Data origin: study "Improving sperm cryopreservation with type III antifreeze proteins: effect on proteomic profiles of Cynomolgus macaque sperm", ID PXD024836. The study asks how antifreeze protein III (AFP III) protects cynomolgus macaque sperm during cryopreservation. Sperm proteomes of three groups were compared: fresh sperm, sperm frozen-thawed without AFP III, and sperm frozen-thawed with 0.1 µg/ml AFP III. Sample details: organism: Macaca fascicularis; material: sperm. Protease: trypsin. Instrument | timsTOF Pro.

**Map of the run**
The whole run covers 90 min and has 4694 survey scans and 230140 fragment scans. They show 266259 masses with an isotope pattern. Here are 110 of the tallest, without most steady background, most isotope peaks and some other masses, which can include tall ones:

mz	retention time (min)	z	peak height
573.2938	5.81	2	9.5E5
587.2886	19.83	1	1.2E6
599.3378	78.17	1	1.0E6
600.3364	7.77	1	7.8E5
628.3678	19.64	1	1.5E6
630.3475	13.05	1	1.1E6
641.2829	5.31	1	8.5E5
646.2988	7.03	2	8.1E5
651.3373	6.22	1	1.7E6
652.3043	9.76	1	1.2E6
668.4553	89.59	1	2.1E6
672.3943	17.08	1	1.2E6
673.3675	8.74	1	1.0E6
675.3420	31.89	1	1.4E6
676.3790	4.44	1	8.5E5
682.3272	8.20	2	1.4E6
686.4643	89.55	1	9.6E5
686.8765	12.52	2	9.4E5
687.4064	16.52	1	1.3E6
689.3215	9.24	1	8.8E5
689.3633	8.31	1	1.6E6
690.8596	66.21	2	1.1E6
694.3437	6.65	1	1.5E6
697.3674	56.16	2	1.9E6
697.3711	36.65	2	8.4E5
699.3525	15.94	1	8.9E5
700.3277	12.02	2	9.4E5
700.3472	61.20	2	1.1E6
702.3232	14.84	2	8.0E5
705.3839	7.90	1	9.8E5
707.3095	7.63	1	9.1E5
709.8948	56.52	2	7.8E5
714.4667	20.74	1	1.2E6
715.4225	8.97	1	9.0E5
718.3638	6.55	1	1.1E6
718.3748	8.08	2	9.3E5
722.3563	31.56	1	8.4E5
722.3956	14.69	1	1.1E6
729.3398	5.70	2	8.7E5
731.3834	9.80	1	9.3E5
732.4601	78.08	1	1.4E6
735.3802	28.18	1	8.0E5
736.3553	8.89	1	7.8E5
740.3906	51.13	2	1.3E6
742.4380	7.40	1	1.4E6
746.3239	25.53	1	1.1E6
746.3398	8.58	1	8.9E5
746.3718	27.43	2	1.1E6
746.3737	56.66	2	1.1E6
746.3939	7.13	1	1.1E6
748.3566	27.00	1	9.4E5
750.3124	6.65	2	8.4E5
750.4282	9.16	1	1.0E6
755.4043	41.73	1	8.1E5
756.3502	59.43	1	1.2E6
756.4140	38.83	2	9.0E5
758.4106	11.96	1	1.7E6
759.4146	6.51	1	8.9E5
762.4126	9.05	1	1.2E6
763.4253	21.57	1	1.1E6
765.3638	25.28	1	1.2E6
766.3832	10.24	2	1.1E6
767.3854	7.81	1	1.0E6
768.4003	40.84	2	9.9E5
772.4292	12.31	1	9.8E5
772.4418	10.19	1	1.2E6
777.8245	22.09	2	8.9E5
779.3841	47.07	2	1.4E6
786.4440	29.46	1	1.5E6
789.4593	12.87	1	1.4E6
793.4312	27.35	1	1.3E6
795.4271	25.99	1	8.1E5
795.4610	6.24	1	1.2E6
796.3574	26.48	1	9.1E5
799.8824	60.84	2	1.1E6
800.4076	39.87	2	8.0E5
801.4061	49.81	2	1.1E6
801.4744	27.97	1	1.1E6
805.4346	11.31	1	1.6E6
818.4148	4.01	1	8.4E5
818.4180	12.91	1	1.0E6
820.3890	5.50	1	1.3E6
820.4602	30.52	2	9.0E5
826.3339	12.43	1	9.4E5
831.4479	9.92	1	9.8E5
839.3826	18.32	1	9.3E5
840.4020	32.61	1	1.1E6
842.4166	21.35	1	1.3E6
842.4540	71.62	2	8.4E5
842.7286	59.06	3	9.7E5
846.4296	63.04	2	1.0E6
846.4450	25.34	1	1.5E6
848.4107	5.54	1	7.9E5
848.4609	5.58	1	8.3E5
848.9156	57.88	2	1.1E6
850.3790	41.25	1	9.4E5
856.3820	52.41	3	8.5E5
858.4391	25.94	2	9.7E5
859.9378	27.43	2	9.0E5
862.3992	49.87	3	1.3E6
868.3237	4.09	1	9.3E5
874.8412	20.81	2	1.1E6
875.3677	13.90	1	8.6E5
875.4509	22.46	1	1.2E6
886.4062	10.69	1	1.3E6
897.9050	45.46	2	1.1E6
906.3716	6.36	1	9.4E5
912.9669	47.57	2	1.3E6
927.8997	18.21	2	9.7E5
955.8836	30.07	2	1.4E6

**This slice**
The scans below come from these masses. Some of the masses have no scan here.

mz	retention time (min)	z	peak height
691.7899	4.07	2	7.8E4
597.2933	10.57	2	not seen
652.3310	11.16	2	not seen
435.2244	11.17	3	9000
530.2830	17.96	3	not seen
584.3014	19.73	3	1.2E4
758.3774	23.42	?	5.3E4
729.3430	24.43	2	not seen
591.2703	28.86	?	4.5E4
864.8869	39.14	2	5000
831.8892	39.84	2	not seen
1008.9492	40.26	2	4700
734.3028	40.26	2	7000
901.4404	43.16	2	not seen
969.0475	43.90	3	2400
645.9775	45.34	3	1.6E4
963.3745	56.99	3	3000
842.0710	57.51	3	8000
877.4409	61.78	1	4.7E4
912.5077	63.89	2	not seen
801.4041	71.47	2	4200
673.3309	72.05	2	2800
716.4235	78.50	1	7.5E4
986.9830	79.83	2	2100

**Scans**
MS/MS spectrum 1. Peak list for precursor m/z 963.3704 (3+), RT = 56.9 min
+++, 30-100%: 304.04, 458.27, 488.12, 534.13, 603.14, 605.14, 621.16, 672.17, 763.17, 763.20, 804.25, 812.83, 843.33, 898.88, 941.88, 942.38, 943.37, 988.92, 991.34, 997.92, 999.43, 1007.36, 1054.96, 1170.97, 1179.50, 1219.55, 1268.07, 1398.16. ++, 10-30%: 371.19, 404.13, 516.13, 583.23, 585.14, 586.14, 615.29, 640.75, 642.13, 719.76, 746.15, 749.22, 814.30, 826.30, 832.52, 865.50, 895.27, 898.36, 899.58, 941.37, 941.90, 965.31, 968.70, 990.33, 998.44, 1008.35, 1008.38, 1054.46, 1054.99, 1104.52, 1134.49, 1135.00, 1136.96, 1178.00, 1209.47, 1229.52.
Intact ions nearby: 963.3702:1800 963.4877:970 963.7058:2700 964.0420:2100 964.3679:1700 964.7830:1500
Fragment ions: 719.76: y11^2 | 812.83: y13^2 +SV | 941.37: y16^2 +SLG | 997.92: y17^2 +L | 1054.46: y18^2 +I | 1134.49: y19^2 +C[+57.0215] | 1178.00: y20^2 +S | 304.04: b2 +C[+39.9949]C[+57.0215] | 534.13: b4 +ET | 621.16: b5 +S | 1007.36: b8 +C[+57.0215]IL | 988.92: y17-H2O^2 | 516.13: b4-H2O | 603.14: b5-H2O | 763.17: b6-H2O | 1054.96: y18^2 iso1 | 1135.00: y19^2 iso1
Best candidate: C[+39.9949]C[+57.0215]ETSC[+57.0215]ILSLGSVC[+57.0215]NTGLC[+57.0215]C[+57.0215]HEC[+57.0215]K (low, 40%); else none of these (low, 60%)

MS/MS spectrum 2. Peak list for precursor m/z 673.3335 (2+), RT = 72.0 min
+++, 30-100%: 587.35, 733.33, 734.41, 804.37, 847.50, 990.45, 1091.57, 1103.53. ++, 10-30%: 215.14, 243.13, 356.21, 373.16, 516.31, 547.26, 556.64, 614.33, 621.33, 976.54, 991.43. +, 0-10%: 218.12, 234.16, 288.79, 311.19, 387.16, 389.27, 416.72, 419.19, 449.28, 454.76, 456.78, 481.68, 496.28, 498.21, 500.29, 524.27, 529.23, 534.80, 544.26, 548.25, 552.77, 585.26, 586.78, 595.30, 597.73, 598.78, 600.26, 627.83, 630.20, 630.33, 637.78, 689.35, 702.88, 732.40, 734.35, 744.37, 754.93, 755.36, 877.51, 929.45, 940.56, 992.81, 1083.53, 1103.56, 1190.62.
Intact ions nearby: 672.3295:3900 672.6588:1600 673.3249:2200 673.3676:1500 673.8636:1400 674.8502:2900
Fragment ions: 547.26: y4 | 733.33: y5 +W | 804.37: y6 +A | 990.45: y7 +W | 1103.53: y8 +L | 243.13: b2 +EL | 356.21: b3 +L | 215.14: a2 | 387.16: AWE internal
Best candidate: ELLWAWEGWR (high, 99%)

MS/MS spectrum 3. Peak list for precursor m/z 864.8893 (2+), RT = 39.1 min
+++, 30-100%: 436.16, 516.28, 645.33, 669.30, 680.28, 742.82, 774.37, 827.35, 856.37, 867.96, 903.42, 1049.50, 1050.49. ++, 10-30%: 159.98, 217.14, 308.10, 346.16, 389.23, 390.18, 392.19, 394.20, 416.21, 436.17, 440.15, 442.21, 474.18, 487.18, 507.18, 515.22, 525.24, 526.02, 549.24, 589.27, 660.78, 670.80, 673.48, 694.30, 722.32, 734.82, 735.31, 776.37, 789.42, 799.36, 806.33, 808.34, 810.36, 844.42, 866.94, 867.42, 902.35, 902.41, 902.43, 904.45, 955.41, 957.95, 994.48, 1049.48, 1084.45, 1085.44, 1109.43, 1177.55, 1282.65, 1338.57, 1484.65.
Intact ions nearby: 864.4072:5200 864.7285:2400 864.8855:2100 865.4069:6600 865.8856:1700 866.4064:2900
Fragment ions: 516.28: y4 | 645.33: y5 +E | 774.37: y6 +E | 902.43: y7 +Q | 1049.50: y8 +F | 1177.55: y9 +Q | 589.27: y9^2 | 669.30: y10^2 +C[+57.0215] | 1484.65: y11 +F | 742.82: y11^2 | 808.34: y12^2 +M | 392.19: b3 +LMF | 680.28: b5 +C[+57.0215]Q | 827.35: b6 +F | 955.41: b7 +Q | 1084.45: b8 +E | 660.78: y10-NH3^2 | 799.36: y12-H2O^2 | 217.14: a2 | 856.37: precursor-NH3^2
Best candidate: LMFC[+57.0215]QFQEEQNVR (high, 99%)

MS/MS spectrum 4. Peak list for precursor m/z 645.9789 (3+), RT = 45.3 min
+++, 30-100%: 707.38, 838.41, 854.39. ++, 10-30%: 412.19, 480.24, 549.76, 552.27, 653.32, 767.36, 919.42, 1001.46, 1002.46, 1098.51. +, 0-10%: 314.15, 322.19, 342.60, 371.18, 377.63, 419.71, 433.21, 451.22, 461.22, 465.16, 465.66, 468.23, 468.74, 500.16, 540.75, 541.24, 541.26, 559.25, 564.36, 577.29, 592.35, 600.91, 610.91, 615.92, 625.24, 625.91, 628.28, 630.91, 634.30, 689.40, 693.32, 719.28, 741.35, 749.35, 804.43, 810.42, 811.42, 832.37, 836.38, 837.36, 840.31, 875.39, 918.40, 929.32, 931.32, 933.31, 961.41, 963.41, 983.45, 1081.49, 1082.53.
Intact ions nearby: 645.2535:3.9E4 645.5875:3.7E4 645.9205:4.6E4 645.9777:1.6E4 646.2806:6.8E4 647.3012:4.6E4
Fragment ions: 322.19: y2 +FR | 451.22: y3 +E | 552.27: y4 +T | 653.32: y5 +T | 767.36: y6 +N | 854.39: y7 +S | 1001.46: y8 +F | 1098.51: y9 +P | 549.76: y9^2 | 592.35: b6 | 707.38: b7 +D | 838.41: b8 +M | 419.71: b8^2 | 468.23: b9^2 +P | 1082.53: b10 +F | 433.21: y3-H2O | 749.35: y6-H2O | 836.38: y7-H2O | 837.36: y7-NH3 | 983.45: y8-H2O | 1081.49: y9-NH3 | 540.75: y9-H2O^2 | 541.24: y9-NH3^2 | 564.36: a6 | 810.42: a8 | 480.24: PPGLD internal | 811.42: a8 iso1 | 1002.46: y8 iso1
Best candidate: ARPPGLDMPFSNTTEFR (high, 99%)

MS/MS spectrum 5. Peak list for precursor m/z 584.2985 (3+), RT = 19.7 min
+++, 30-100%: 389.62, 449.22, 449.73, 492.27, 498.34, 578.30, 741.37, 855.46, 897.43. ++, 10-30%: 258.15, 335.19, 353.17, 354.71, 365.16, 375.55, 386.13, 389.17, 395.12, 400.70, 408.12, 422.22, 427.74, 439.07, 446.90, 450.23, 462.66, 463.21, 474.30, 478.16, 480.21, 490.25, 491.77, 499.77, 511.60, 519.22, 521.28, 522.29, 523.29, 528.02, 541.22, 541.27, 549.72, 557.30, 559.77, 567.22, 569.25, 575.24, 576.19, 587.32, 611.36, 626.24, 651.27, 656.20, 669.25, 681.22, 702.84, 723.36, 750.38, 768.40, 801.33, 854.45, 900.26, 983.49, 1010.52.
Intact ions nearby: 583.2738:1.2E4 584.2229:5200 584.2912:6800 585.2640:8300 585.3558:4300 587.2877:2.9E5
Fragment ions: 335.19: y3 +STK | 422.22: y4 +S | 521.28: y5 +V | 578.30: y6 +G | 741.37: y7 +Y | 854.45: y8 +I | 983.49: y9 +E | 768.40: b6 | 897.43: b7 +E | 449.22: b7^2 | 1010.52: b8 +I | 723.36: y7-H2O | 750.38: b6-H2O | 463.21: EIYG internal
Best candidate: HLKPYEEIYGVSSTK (fairly high, 90%)

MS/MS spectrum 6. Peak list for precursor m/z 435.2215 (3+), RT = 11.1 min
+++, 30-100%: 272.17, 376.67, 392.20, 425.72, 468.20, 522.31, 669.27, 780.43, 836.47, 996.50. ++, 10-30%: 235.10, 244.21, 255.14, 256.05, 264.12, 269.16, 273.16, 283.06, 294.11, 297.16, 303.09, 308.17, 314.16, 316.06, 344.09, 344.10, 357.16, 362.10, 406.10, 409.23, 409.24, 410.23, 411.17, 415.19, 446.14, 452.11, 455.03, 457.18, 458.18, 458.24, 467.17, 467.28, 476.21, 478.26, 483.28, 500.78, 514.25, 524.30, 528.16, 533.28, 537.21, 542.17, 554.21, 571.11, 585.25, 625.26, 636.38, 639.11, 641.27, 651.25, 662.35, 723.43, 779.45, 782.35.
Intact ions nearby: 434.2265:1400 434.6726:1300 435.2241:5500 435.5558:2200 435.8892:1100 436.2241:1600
Fragment ions: 272.17: y2 +PR | 409.23: y3 +H | 522.31: y4 +I | 779.45: y7 +GSL | 836.47: y8 +G | 996.50: y9 +C[+57.0215] | 308.17: b3 +GHI | 468.20: b4 +C[+57.0215] | 669.27: b7 +GGS | 782.35: b8 +L | 255.14: y2-NH3 | 392.20: y3-NH3 | 410.23: y8-NH3^2 | 651.25: b7-H2O | 641.27: a7
Best candidate: GHIC[+57.0215]GGSLIHPR (high, 99%)

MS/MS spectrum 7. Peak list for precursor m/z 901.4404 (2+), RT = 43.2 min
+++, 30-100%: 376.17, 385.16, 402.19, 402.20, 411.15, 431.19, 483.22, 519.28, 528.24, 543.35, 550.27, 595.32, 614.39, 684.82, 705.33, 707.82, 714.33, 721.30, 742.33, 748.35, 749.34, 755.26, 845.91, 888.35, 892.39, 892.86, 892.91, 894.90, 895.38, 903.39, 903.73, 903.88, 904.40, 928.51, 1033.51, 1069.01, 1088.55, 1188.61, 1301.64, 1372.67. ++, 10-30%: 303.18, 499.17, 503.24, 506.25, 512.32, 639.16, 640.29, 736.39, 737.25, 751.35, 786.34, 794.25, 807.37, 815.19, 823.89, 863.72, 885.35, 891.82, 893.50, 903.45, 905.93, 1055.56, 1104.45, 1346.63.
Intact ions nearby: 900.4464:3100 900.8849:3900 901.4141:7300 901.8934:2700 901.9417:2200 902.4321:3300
Fragment ions: 543.35: y5 | 614.39: y6 +A | 928.51: y9 +NEA | 1088.55: y10 +C[+57.0215] | 1301.64: y12 +NV | 1372.67: y13 +A | 736.39: y14^2 +V | 714.33: b8 | 483.22: b6-H2O | 892.91: precursor-NH3^2
Best candidate: SGADVANVC[+57.0215]NEAALIAAR (fairly high, 90%)

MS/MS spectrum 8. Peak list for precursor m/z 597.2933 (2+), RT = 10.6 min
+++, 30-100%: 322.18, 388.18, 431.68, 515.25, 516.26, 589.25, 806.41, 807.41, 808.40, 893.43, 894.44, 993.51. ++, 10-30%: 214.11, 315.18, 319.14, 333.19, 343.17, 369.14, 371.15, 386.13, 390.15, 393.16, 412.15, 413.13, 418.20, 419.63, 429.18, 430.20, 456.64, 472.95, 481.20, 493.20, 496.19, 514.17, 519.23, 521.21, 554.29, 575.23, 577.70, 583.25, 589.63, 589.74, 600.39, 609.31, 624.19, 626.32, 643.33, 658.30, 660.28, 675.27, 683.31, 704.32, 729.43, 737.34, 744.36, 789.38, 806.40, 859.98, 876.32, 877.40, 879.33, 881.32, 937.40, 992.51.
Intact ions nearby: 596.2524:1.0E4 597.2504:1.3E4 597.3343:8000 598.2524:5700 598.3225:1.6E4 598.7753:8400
Fragment ions: 418.20: y3 +NER | 515.25: y4 +P | 322.18: y5^2 +K | 806.41: y6 +Y | 893.43: y7 +S | 992.51: y8 +V | 388.18: b4 | 626.32: y5-NH3 | 789.38: y6-NH3 | 371.15: b4-NH3 | 894.44: y7 iso1
Best candidate: SNVSYKPNER (high, 99%)

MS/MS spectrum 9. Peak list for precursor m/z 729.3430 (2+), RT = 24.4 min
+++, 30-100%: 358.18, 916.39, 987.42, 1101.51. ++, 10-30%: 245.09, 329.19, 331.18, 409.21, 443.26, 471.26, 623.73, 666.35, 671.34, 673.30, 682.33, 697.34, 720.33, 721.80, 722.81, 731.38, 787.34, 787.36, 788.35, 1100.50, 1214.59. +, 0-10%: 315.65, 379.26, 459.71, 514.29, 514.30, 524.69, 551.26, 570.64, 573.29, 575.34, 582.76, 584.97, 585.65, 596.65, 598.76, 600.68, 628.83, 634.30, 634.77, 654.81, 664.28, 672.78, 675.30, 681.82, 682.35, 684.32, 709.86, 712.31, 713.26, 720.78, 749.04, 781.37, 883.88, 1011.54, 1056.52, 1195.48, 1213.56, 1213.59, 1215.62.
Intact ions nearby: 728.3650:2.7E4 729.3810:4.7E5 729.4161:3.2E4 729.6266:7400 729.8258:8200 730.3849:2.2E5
Fragment ions: 329.19: y3 +GPR | 673.30: y6 +C[+57.0215]SP | 787.36: y7 +N | 916.39: y8 +E | 987.42: y9 +A | 1100.50: y10 +L | 1213.59: y11 +L | 245.09: b2 +PM[+15.9949] | 358.18: b3 +L | 471.26: b4 +L | 671.34: b6 +AE | 409.21: y4-NH3 | 443.26: a4 | 697.34: precursor-CH4SO^2 | 720.33: precursor-H2O^2
Best candidate: PM[+15.9949]LLAENC[+57.0215]SPGPR (high, 99%)

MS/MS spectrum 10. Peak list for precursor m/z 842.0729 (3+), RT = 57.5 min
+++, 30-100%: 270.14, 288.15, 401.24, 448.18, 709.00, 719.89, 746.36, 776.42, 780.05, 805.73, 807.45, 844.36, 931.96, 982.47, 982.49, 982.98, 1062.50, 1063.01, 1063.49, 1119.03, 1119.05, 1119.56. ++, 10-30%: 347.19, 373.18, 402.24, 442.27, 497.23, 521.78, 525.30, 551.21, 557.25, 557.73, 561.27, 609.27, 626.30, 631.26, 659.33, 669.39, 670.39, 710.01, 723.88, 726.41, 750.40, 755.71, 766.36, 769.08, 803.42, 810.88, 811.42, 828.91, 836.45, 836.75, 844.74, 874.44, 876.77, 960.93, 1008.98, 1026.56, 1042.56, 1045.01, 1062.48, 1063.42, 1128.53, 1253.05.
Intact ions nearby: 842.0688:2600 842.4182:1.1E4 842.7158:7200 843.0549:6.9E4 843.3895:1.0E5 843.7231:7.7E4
Fragment ions: 670.39: y5 | 807.45: y6 +H | 874.44: y15^2 | 931.96: y16^2 +D | 982.49: y17^2 +T | 1062.50: y18^2 +C[+57.0215] | 1119.05: y19^2 +L | 746.36: y19^3 | 288.15: b3 +TSV | 401.24: b4 +L | 561.27: b5 +C[+57.0215] | 270.14: b3-H2O | 982.98: y17^2 iso1
Best candidate: TSVLC[+57.0215]TDSYNASLAAYHPWIVR (fairly high, 90%)

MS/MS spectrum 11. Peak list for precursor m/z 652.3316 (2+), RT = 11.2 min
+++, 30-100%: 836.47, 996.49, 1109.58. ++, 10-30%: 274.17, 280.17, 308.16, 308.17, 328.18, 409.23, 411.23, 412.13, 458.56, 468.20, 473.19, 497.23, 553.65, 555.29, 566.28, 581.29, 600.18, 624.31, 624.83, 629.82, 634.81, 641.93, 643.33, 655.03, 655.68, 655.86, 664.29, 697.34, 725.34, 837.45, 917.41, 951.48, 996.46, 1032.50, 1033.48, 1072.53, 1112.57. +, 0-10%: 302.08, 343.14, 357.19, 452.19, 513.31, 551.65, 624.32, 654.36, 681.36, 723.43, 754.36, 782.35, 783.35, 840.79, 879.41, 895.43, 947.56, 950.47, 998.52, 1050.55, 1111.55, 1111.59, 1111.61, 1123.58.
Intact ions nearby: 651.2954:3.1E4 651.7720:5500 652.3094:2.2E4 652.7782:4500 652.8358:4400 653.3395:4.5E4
Same neutral mass as scan 6, in a different charge state and at about the same time. Shared peaks include that scan's b3, b4, b8, y3, y8 and y9.
Fragment ions: 409.23: y3 +HPR | 836.47: y8 | 996.49: y9 +C[+57.0215] | 1109.58: y10 +I | 555.29: y10^2 | 308.16: b3 +GHI | 468.20: b4 +C[+57.0215] | 782.35: b8 | 895.43: b9 +I | 1032.50: b10 +H | 280.17: a3 | 754.36: a8 | 643.33: precursor-H2O^2
Best candidate: GHIC[+57.0215]GGSLIHPR (high, 99%)

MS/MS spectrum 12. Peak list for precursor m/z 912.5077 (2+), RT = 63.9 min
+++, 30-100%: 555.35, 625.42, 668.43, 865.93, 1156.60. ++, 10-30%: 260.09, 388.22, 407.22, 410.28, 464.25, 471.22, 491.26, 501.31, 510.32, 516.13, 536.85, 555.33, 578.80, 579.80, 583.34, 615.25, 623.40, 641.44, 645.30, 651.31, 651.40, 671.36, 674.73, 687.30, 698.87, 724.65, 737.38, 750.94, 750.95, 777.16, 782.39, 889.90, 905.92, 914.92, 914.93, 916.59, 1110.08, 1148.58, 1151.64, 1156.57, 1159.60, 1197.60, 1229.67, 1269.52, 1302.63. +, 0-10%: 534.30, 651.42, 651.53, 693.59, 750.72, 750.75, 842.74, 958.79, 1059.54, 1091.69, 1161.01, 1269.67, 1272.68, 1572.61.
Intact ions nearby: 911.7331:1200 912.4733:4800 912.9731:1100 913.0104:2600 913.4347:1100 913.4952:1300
Fragment ions: 651.31: y6 | 1059.54: y10 | 1156.60: y11 +P | 578.80: y11^2 | 1269.67: y12 +I | 555.35: b5 | 668.43: b6 +I | 651.40: b6-NH3
Best candidate: LLSQLIPPPITC[+57.0215]SSLGK (fairly high, 90%)

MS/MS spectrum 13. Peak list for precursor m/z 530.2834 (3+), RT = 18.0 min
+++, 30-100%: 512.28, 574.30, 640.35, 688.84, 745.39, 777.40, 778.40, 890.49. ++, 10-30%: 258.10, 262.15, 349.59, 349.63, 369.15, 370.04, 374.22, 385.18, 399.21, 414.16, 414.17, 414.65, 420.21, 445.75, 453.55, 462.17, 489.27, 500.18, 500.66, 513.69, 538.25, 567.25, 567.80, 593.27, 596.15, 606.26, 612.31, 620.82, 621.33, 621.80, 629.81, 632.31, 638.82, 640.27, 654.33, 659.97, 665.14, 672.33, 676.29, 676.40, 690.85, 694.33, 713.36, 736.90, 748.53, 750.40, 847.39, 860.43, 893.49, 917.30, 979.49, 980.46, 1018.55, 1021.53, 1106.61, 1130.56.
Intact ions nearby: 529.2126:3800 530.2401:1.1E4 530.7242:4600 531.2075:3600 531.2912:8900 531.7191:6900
Fragment ions: 262.15: y2 +SR | 399.21: y3 +H | 512.28: y4 +L | 640.35: y5 +Q | 777.40: y6 +H | 890.49: y7 +L | 445.75: y7^2 | 1018.55: y8 +Q | 574.30: y9^2 +E | 688.84: y11^2 +TQ | 745.39: y12^2 +L | 1130.56: y9-NH3 | 629.81: y10-NH3^2
Best candidate: VLTQEQLHQLHSR (high, 99%)

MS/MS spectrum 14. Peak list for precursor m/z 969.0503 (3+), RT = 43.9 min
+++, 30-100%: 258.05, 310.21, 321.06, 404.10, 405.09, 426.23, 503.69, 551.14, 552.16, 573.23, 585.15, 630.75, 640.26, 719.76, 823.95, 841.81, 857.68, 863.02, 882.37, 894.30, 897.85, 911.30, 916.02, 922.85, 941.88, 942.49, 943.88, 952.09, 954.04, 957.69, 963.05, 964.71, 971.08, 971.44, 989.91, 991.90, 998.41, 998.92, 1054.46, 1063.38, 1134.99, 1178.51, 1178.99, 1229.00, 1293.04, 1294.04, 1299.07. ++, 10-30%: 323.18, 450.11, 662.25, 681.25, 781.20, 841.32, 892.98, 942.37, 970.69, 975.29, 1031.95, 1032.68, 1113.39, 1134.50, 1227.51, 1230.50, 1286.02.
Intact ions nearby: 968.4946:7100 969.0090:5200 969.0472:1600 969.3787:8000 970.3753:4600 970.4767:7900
Fragment ions: 573.23: y4 | 503.69: y7^2 +LC[+57.0215]C[+57.0215] | 719.76: y11^2 | 841.32: y14^2 +GSV | 897.85: y15^2 +L | 1054.46: y18^2 +ILS | 1134.50: y19^2 +C[+57.0215] | 1293.04: y22^2 +ETS | 321.06: b2 +C[+57.0215]C[+57.0215] | 450.11: b3 +E | 551.14: b4 +T | 911.30: b7 +SC[+57.0215]I | 630.75: y10-H2O^2 | 963.05: precursor-H2O^3 | 841.81: y14^2 iso1
Best candidate: C[+57.0215]C[+57.0215]ETSC[+57.0215]ILSLGSVC[+57.0215]NTGLC[+57.0215]C[+57.0215]HEC[+57.0215]K (fairly high, 90%)

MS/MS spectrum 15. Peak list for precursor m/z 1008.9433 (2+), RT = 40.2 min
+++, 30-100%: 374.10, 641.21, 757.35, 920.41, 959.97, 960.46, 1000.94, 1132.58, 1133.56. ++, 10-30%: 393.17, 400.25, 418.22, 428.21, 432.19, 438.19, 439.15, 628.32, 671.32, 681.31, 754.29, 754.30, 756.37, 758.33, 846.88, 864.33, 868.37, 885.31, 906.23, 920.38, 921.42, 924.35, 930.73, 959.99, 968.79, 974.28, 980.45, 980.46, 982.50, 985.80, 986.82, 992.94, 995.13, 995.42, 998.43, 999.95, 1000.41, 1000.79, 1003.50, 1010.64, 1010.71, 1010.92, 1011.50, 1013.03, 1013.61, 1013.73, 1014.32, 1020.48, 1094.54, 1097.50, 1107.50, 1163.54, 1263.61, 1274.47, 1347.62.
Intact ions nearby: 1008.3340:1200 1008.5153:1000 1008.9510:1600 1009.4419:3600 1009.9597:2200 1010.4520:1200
Fragment ions: 757.35: y7 | 920.41: y8 +Y | 1132.58: y10 +LV | 1263.61: y11 +M | 641.21: b5 | 754.30: b6 +I | 998.43: b8 +ML | 1097.50: b9 +V | 428.21: b4-H3PO4 | 959.97: precursor-H3PO4^2 | 999.95: precursor-H2O^2
Best candidate: KTS[+79.9663]EDIMLVYPAGDQNR (low, 45%); else KT[+79.9663]SEDIMLVYPAGDQNR (very low, 20%); else none of these (very low, 35%)

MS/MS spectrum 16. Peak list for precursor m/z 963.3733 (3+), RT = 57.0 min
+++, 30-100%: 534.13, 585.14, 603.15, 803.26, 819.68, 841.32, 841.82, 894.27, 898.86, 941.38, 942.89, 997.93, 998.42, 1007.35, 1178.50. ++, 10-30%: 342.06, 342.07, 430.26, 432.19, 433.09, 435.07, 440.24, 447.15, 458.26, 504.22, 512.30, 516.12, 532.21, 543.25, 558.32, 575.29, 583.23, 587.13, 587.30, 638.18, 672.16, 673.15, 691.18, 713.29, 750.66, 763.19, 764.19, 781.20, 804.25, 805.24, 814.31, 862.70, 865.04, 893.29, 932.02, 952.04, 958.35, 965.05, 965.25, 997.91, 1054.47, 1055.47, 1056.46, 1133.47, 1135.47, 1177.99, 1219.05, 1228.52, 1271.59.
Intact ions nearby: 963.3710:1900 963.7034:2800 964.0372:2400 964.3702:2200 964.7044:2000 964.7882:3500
Fragment ions: 893.29: y6 | 447.15: y6^2 | 532.21: y8^2 +GL | 841.32: y14^2 | 941.38: y16^2 +SL | 997.93: y17^2 +L | 1054.47: y18^2 +I | 1177.99: y20^2 +SC[+57.0215] | 1228.52: y21^2 +T | 433.09: b3 +C[+39.9949]C[+57.0215]E | 534.13: b4 +T | 781.20: b6 +SC[+57.0215] | 894.27: b7 +I | 1007.35: b8 +L | 516.12: b4-H2O | 603.15: b5-H2O | 763.19: b6-H2O | 841.82: y14^2 iso1 | 1178.50: y20^2 iso1
Best candidate: C[+39.9949]C[+57.0215]ETSC[+57.0215]ILSLGSVC[+57.0215]NTGLC[+57.0215]C[+57.0215]HEC[+57.0215]K (low, 40%); else none of these (low, 60%)

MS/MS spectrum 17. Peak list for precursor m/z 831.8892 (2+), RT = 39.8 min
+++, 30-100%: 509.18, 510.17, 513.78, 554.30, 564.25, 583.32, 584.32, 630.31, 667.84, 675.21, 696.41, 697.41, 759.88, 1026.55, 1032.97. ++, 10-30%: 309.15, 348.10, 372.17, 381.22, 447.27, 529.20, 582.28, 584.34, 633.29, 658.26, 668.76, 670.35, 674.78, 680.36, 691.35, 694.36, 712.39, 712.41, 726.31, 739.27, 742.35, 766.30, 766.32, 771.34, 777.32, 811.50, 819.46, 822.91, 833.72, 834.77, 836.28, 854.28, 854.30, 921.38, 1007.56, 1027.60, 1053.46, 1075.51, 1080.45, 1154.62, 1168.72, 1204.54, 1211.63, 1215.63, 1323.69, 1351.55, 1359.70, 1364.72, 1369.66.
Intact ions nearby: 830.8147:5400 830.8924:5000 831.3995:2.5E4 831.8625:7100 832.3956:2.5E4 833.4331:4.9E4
Fragment ions: 583.32: y5 | 696.41: y6 +L | 1154.62: y10 | 1211.63: y11 +G | 759.88: y13^2 +C[+57.0215]F | 509.18: b5 | 739.27: b7 +ET | 854.30: b8 +D | 1080.45: b10 +IL | 1007.56: y9-H2O | 836.28: b8-H2O | 822.91: precursor-H2O^2
Best candidate: GSC[+57.0215]FGETDILHASLR (high, 99%)

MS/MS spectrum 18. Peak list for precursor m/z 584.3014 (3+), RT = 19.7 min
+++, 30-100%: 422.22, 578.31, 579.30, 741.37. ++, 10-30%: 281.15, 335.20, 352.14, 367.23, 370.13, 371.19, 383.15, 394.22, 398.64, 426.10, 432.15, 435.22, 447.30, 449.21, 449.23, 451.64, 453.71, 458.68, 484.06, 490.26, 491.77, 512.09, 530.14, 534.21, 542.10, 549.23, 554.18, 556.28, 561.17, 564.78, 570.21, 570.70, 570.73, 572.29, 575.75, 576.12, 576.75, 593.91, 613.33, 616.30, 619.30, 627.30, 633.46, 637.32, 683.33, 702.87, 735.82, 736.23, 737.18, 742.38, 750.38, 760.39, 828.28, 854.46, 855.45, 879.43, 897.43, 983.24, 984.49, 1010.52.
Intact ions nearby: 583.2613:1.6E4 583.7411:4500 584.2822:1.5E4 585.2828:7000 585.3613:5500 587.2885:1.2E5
The same precursor as scan 5 and at about the same time. The peaks in common include scan 5's b7, b7^2, b8, y3, y4, y6, y7 and y8.
Fragment ions: 335.20: y3 +STK | 422.22: y4 +S | 578.31: y6 +GV | 741.37: y7 +Y | 371.19: y7^2 | 854.46: y8 +I | 897.43: b7 | 449.23: b7^2 | 1010.52: b8 +I | 281.15: y6-NH3^2 | 742.38: y13-NH3^2 | 750.38: b6-H2O | 879.43: b7-H2O
Best candidate: HLKPYEEIYGVSSTK (medium, 80%); else none of these (very low, 20%)

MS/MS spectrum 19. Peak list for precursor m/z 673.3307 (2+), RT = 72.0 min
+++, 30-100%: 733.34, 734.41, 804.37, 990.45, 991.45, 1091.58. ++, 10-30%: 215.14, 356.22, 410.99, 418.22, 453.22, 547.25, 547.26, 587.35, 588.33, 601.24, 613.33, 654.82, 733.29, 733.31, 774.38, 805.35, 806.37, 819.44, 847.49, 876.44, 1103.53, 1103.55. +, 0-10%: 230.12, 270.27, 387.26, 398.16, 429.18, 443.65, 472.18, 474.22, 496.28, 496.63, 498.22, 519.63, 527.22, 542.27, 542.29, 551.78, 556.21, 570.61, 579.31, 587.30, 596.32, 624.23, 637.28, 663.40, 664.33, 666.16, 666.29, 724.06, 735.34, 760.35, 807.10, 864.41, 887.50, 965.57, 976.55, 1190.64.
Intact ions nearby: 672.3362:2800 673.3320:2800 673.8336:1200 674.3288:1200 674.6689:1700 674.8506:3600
Same precursor as scan 2 and at about the same time. Shared peaks include that scan's b3, y4, y5, y6, y7 and y8.
Fragment ions: 418.22: y3 +GWR | 547.26: y4 +E | 733.34: y5 +W | 804.37: y6 +A | 990.45: y7 +W | 1103.55: y8 +L | 356.22: b3 +ELL | 542.29: b4 +W | 613.33: b5 +A | 215.14: a2 | 664.33: precursor-H2O^2 | 991.45: y7 iso1
Best candidate: ELLWAWEGWR (high, 99%)

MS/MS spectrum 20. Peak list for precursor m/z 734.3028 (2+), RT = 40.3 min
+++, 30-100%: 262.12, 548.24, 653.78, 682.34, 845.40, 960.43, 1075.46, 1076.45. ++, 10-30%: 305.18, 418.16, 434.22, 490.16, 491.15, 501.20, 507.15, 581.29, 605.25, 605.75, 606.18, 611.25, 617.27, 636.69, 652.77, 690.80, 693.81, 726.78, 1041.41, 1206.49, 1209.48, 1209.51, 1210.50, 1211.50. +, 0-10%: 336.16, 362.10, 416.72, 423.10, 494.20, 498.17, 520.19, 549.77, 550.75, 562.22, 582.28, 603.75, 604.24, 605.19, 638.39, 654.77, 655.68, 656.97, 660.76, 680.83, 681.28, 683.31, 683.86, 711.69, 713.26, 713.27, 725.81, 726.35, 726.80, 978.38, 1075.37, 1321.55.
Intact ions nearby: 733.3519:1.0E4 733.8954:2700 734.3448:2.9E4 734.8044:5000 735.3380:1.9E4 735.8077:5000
Fragment ions: 305.18: y3 +SAK | 434.22: y4 +E | 581.29: y5 +F | 682.34: y6 +T | 845.40: y7 +Y | 960.43: y8 +D | 1075.46: y9 +D | 1206.49: y10 +M | 603.75: y10^2 | 660.76: y11^2 +N | 262.12: b2 +FN | 490.16: b4-H2O | 491.15: b4-NH3 | 605.19: b5-H2O | 606.18: b5-NH3 | 362.10: MDD internal
Best candidate: FNMDDYTFESAK (high, 99%)

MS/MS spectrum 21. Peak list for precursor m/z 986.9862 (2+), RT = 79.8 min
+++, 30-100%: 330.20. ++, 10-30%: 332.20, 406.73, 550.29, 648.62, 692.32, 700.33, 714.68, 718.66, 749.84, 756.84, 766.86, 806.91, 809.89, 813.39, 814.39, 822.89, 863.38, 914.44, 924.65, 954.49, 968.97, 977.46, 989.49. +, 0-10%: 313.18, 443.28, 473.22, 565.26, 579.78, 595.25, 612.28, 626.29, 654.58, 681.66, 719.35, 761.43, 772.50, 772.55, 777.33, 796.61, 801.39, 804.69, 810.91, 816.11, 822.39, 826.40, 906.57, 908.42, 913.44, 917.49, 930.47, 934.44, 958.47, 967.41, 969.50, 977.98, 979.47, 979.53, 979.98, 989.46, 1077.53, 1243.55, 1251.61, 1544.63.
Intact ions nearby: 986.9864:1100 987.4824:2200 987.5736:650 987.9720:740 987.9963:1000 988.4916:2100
Fragment ions: 330.20: y3 +PTL | 443.28: y4 +I | 954.49: y8 | 1243.55: b11 | 822.39: b14^2 +WTI | 756.84: b13-H2O^2 | 813.39: b14-H2O^2 | 977.98: precursor-H2O^2
Best candidate: MMITSQDVLHSWTIPTL (medium, 65%); else none of these (very low, 35%)

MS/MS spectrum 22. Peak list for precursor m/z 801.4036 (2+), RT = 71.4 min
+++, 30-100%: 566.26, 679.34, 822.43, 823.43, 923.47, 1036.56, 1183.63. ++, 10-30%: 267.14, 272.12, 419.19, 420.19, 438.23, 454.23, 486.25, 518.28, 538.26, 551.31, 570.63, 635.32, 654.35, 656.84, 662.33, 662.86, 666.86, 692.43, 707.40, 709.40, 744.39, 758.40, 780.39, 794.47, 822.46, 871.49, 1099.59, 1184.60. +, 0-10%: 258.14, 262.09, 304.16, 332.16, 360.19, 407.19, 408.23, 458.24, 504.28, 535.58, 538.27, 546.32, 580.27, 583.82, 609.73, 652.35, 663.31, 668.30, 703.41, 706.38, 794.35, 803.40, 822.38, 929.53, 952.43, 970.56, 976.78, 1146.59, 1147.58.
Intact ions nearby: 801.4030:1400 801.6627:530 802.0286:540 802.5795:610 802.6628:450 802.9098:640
Fragment ions: 438.23: y3 +YQK | 551.31: y4 +L | 707.40: y6 +GV | 822.43: y7 +N[+0.9840] | 923.47: y8 +T | 1036.56: y9 +L | 1183.63: y10 +F | 272.12: b3 +DGV | 419.19: b4 +F | 566.26: b5 +F | 679.34: b6 +L | 780.39: b7 +T | 952.43: b9 +N[+0.9840]G | 258.14: y2-NH3 | 656.84: y11-H2O^2 | 706.38: y12-H2O^2 | 538.26: a5 | 304.16: GVF internal | 504.28: VLYQ internal
Best candidate: DGVFFLTN[+0.9840]GVLYQK (high, 99%)

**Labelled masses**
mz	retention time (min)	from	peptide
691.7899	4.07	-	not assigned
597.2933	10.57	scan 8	SNVSYKPNER
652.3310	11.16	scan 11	GHIC[+57.0215]GGSLIHPR
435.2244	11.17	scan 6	GHIC[+57.0215]GGSLIHPR
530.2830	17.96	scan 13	VLTQEQLHQLHSR
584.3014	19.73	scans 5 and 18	HLKPYEEIYGVSSTK
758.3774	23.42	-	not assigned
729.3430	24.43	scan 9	PM[+15.9949]LLAENC[+57.0215]SPGPR
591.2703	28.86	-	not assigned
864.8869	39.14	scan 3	LMFC[+57.0215]QFQEEQNVR
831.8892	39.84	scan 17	GSC[+57.0215]FGETDILHASLR
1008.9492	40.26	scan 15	KTS[+79.9663]EDIMLVYPAGDQNR (only a guess)
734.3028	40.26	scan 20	FNMDDYTFESAK
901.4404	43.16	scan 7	SGADVANVC[+57.0215]NEAALIAAR
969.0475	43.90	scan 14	C[+57.0215]C[+57.0215]ETSC[+57.0215]ILSLGSVC[+57.0215]NTGLC[+57.0215]C[+57.0215]HEC[+57.0215]K
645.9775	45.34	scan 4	ARPPGLDMPFSNTTEFR
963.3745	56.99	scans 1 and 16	C[+39.9949]C[+57.0215]ETSC[+57.0215]ILSLGSVC[+57.0215]NTGLC[+57.0215]C[+57.0215]HEC[+57.0215]K (only a guess)
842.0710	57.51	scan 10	TSVLC[+57.0215]TDSYNASLAAYHPWIVR
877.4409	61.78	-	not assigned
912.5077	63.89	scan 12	LLSQLIPPPITC[+57.0215]SSLGK
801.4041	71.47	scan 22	DGVFFLTN[+0.9840]GVLYQK
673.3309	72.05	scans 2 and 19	ELLWAWEGWR
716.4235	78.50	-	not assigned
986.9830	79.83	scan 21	MMITSQDVLHSWTIPTL (uncertain)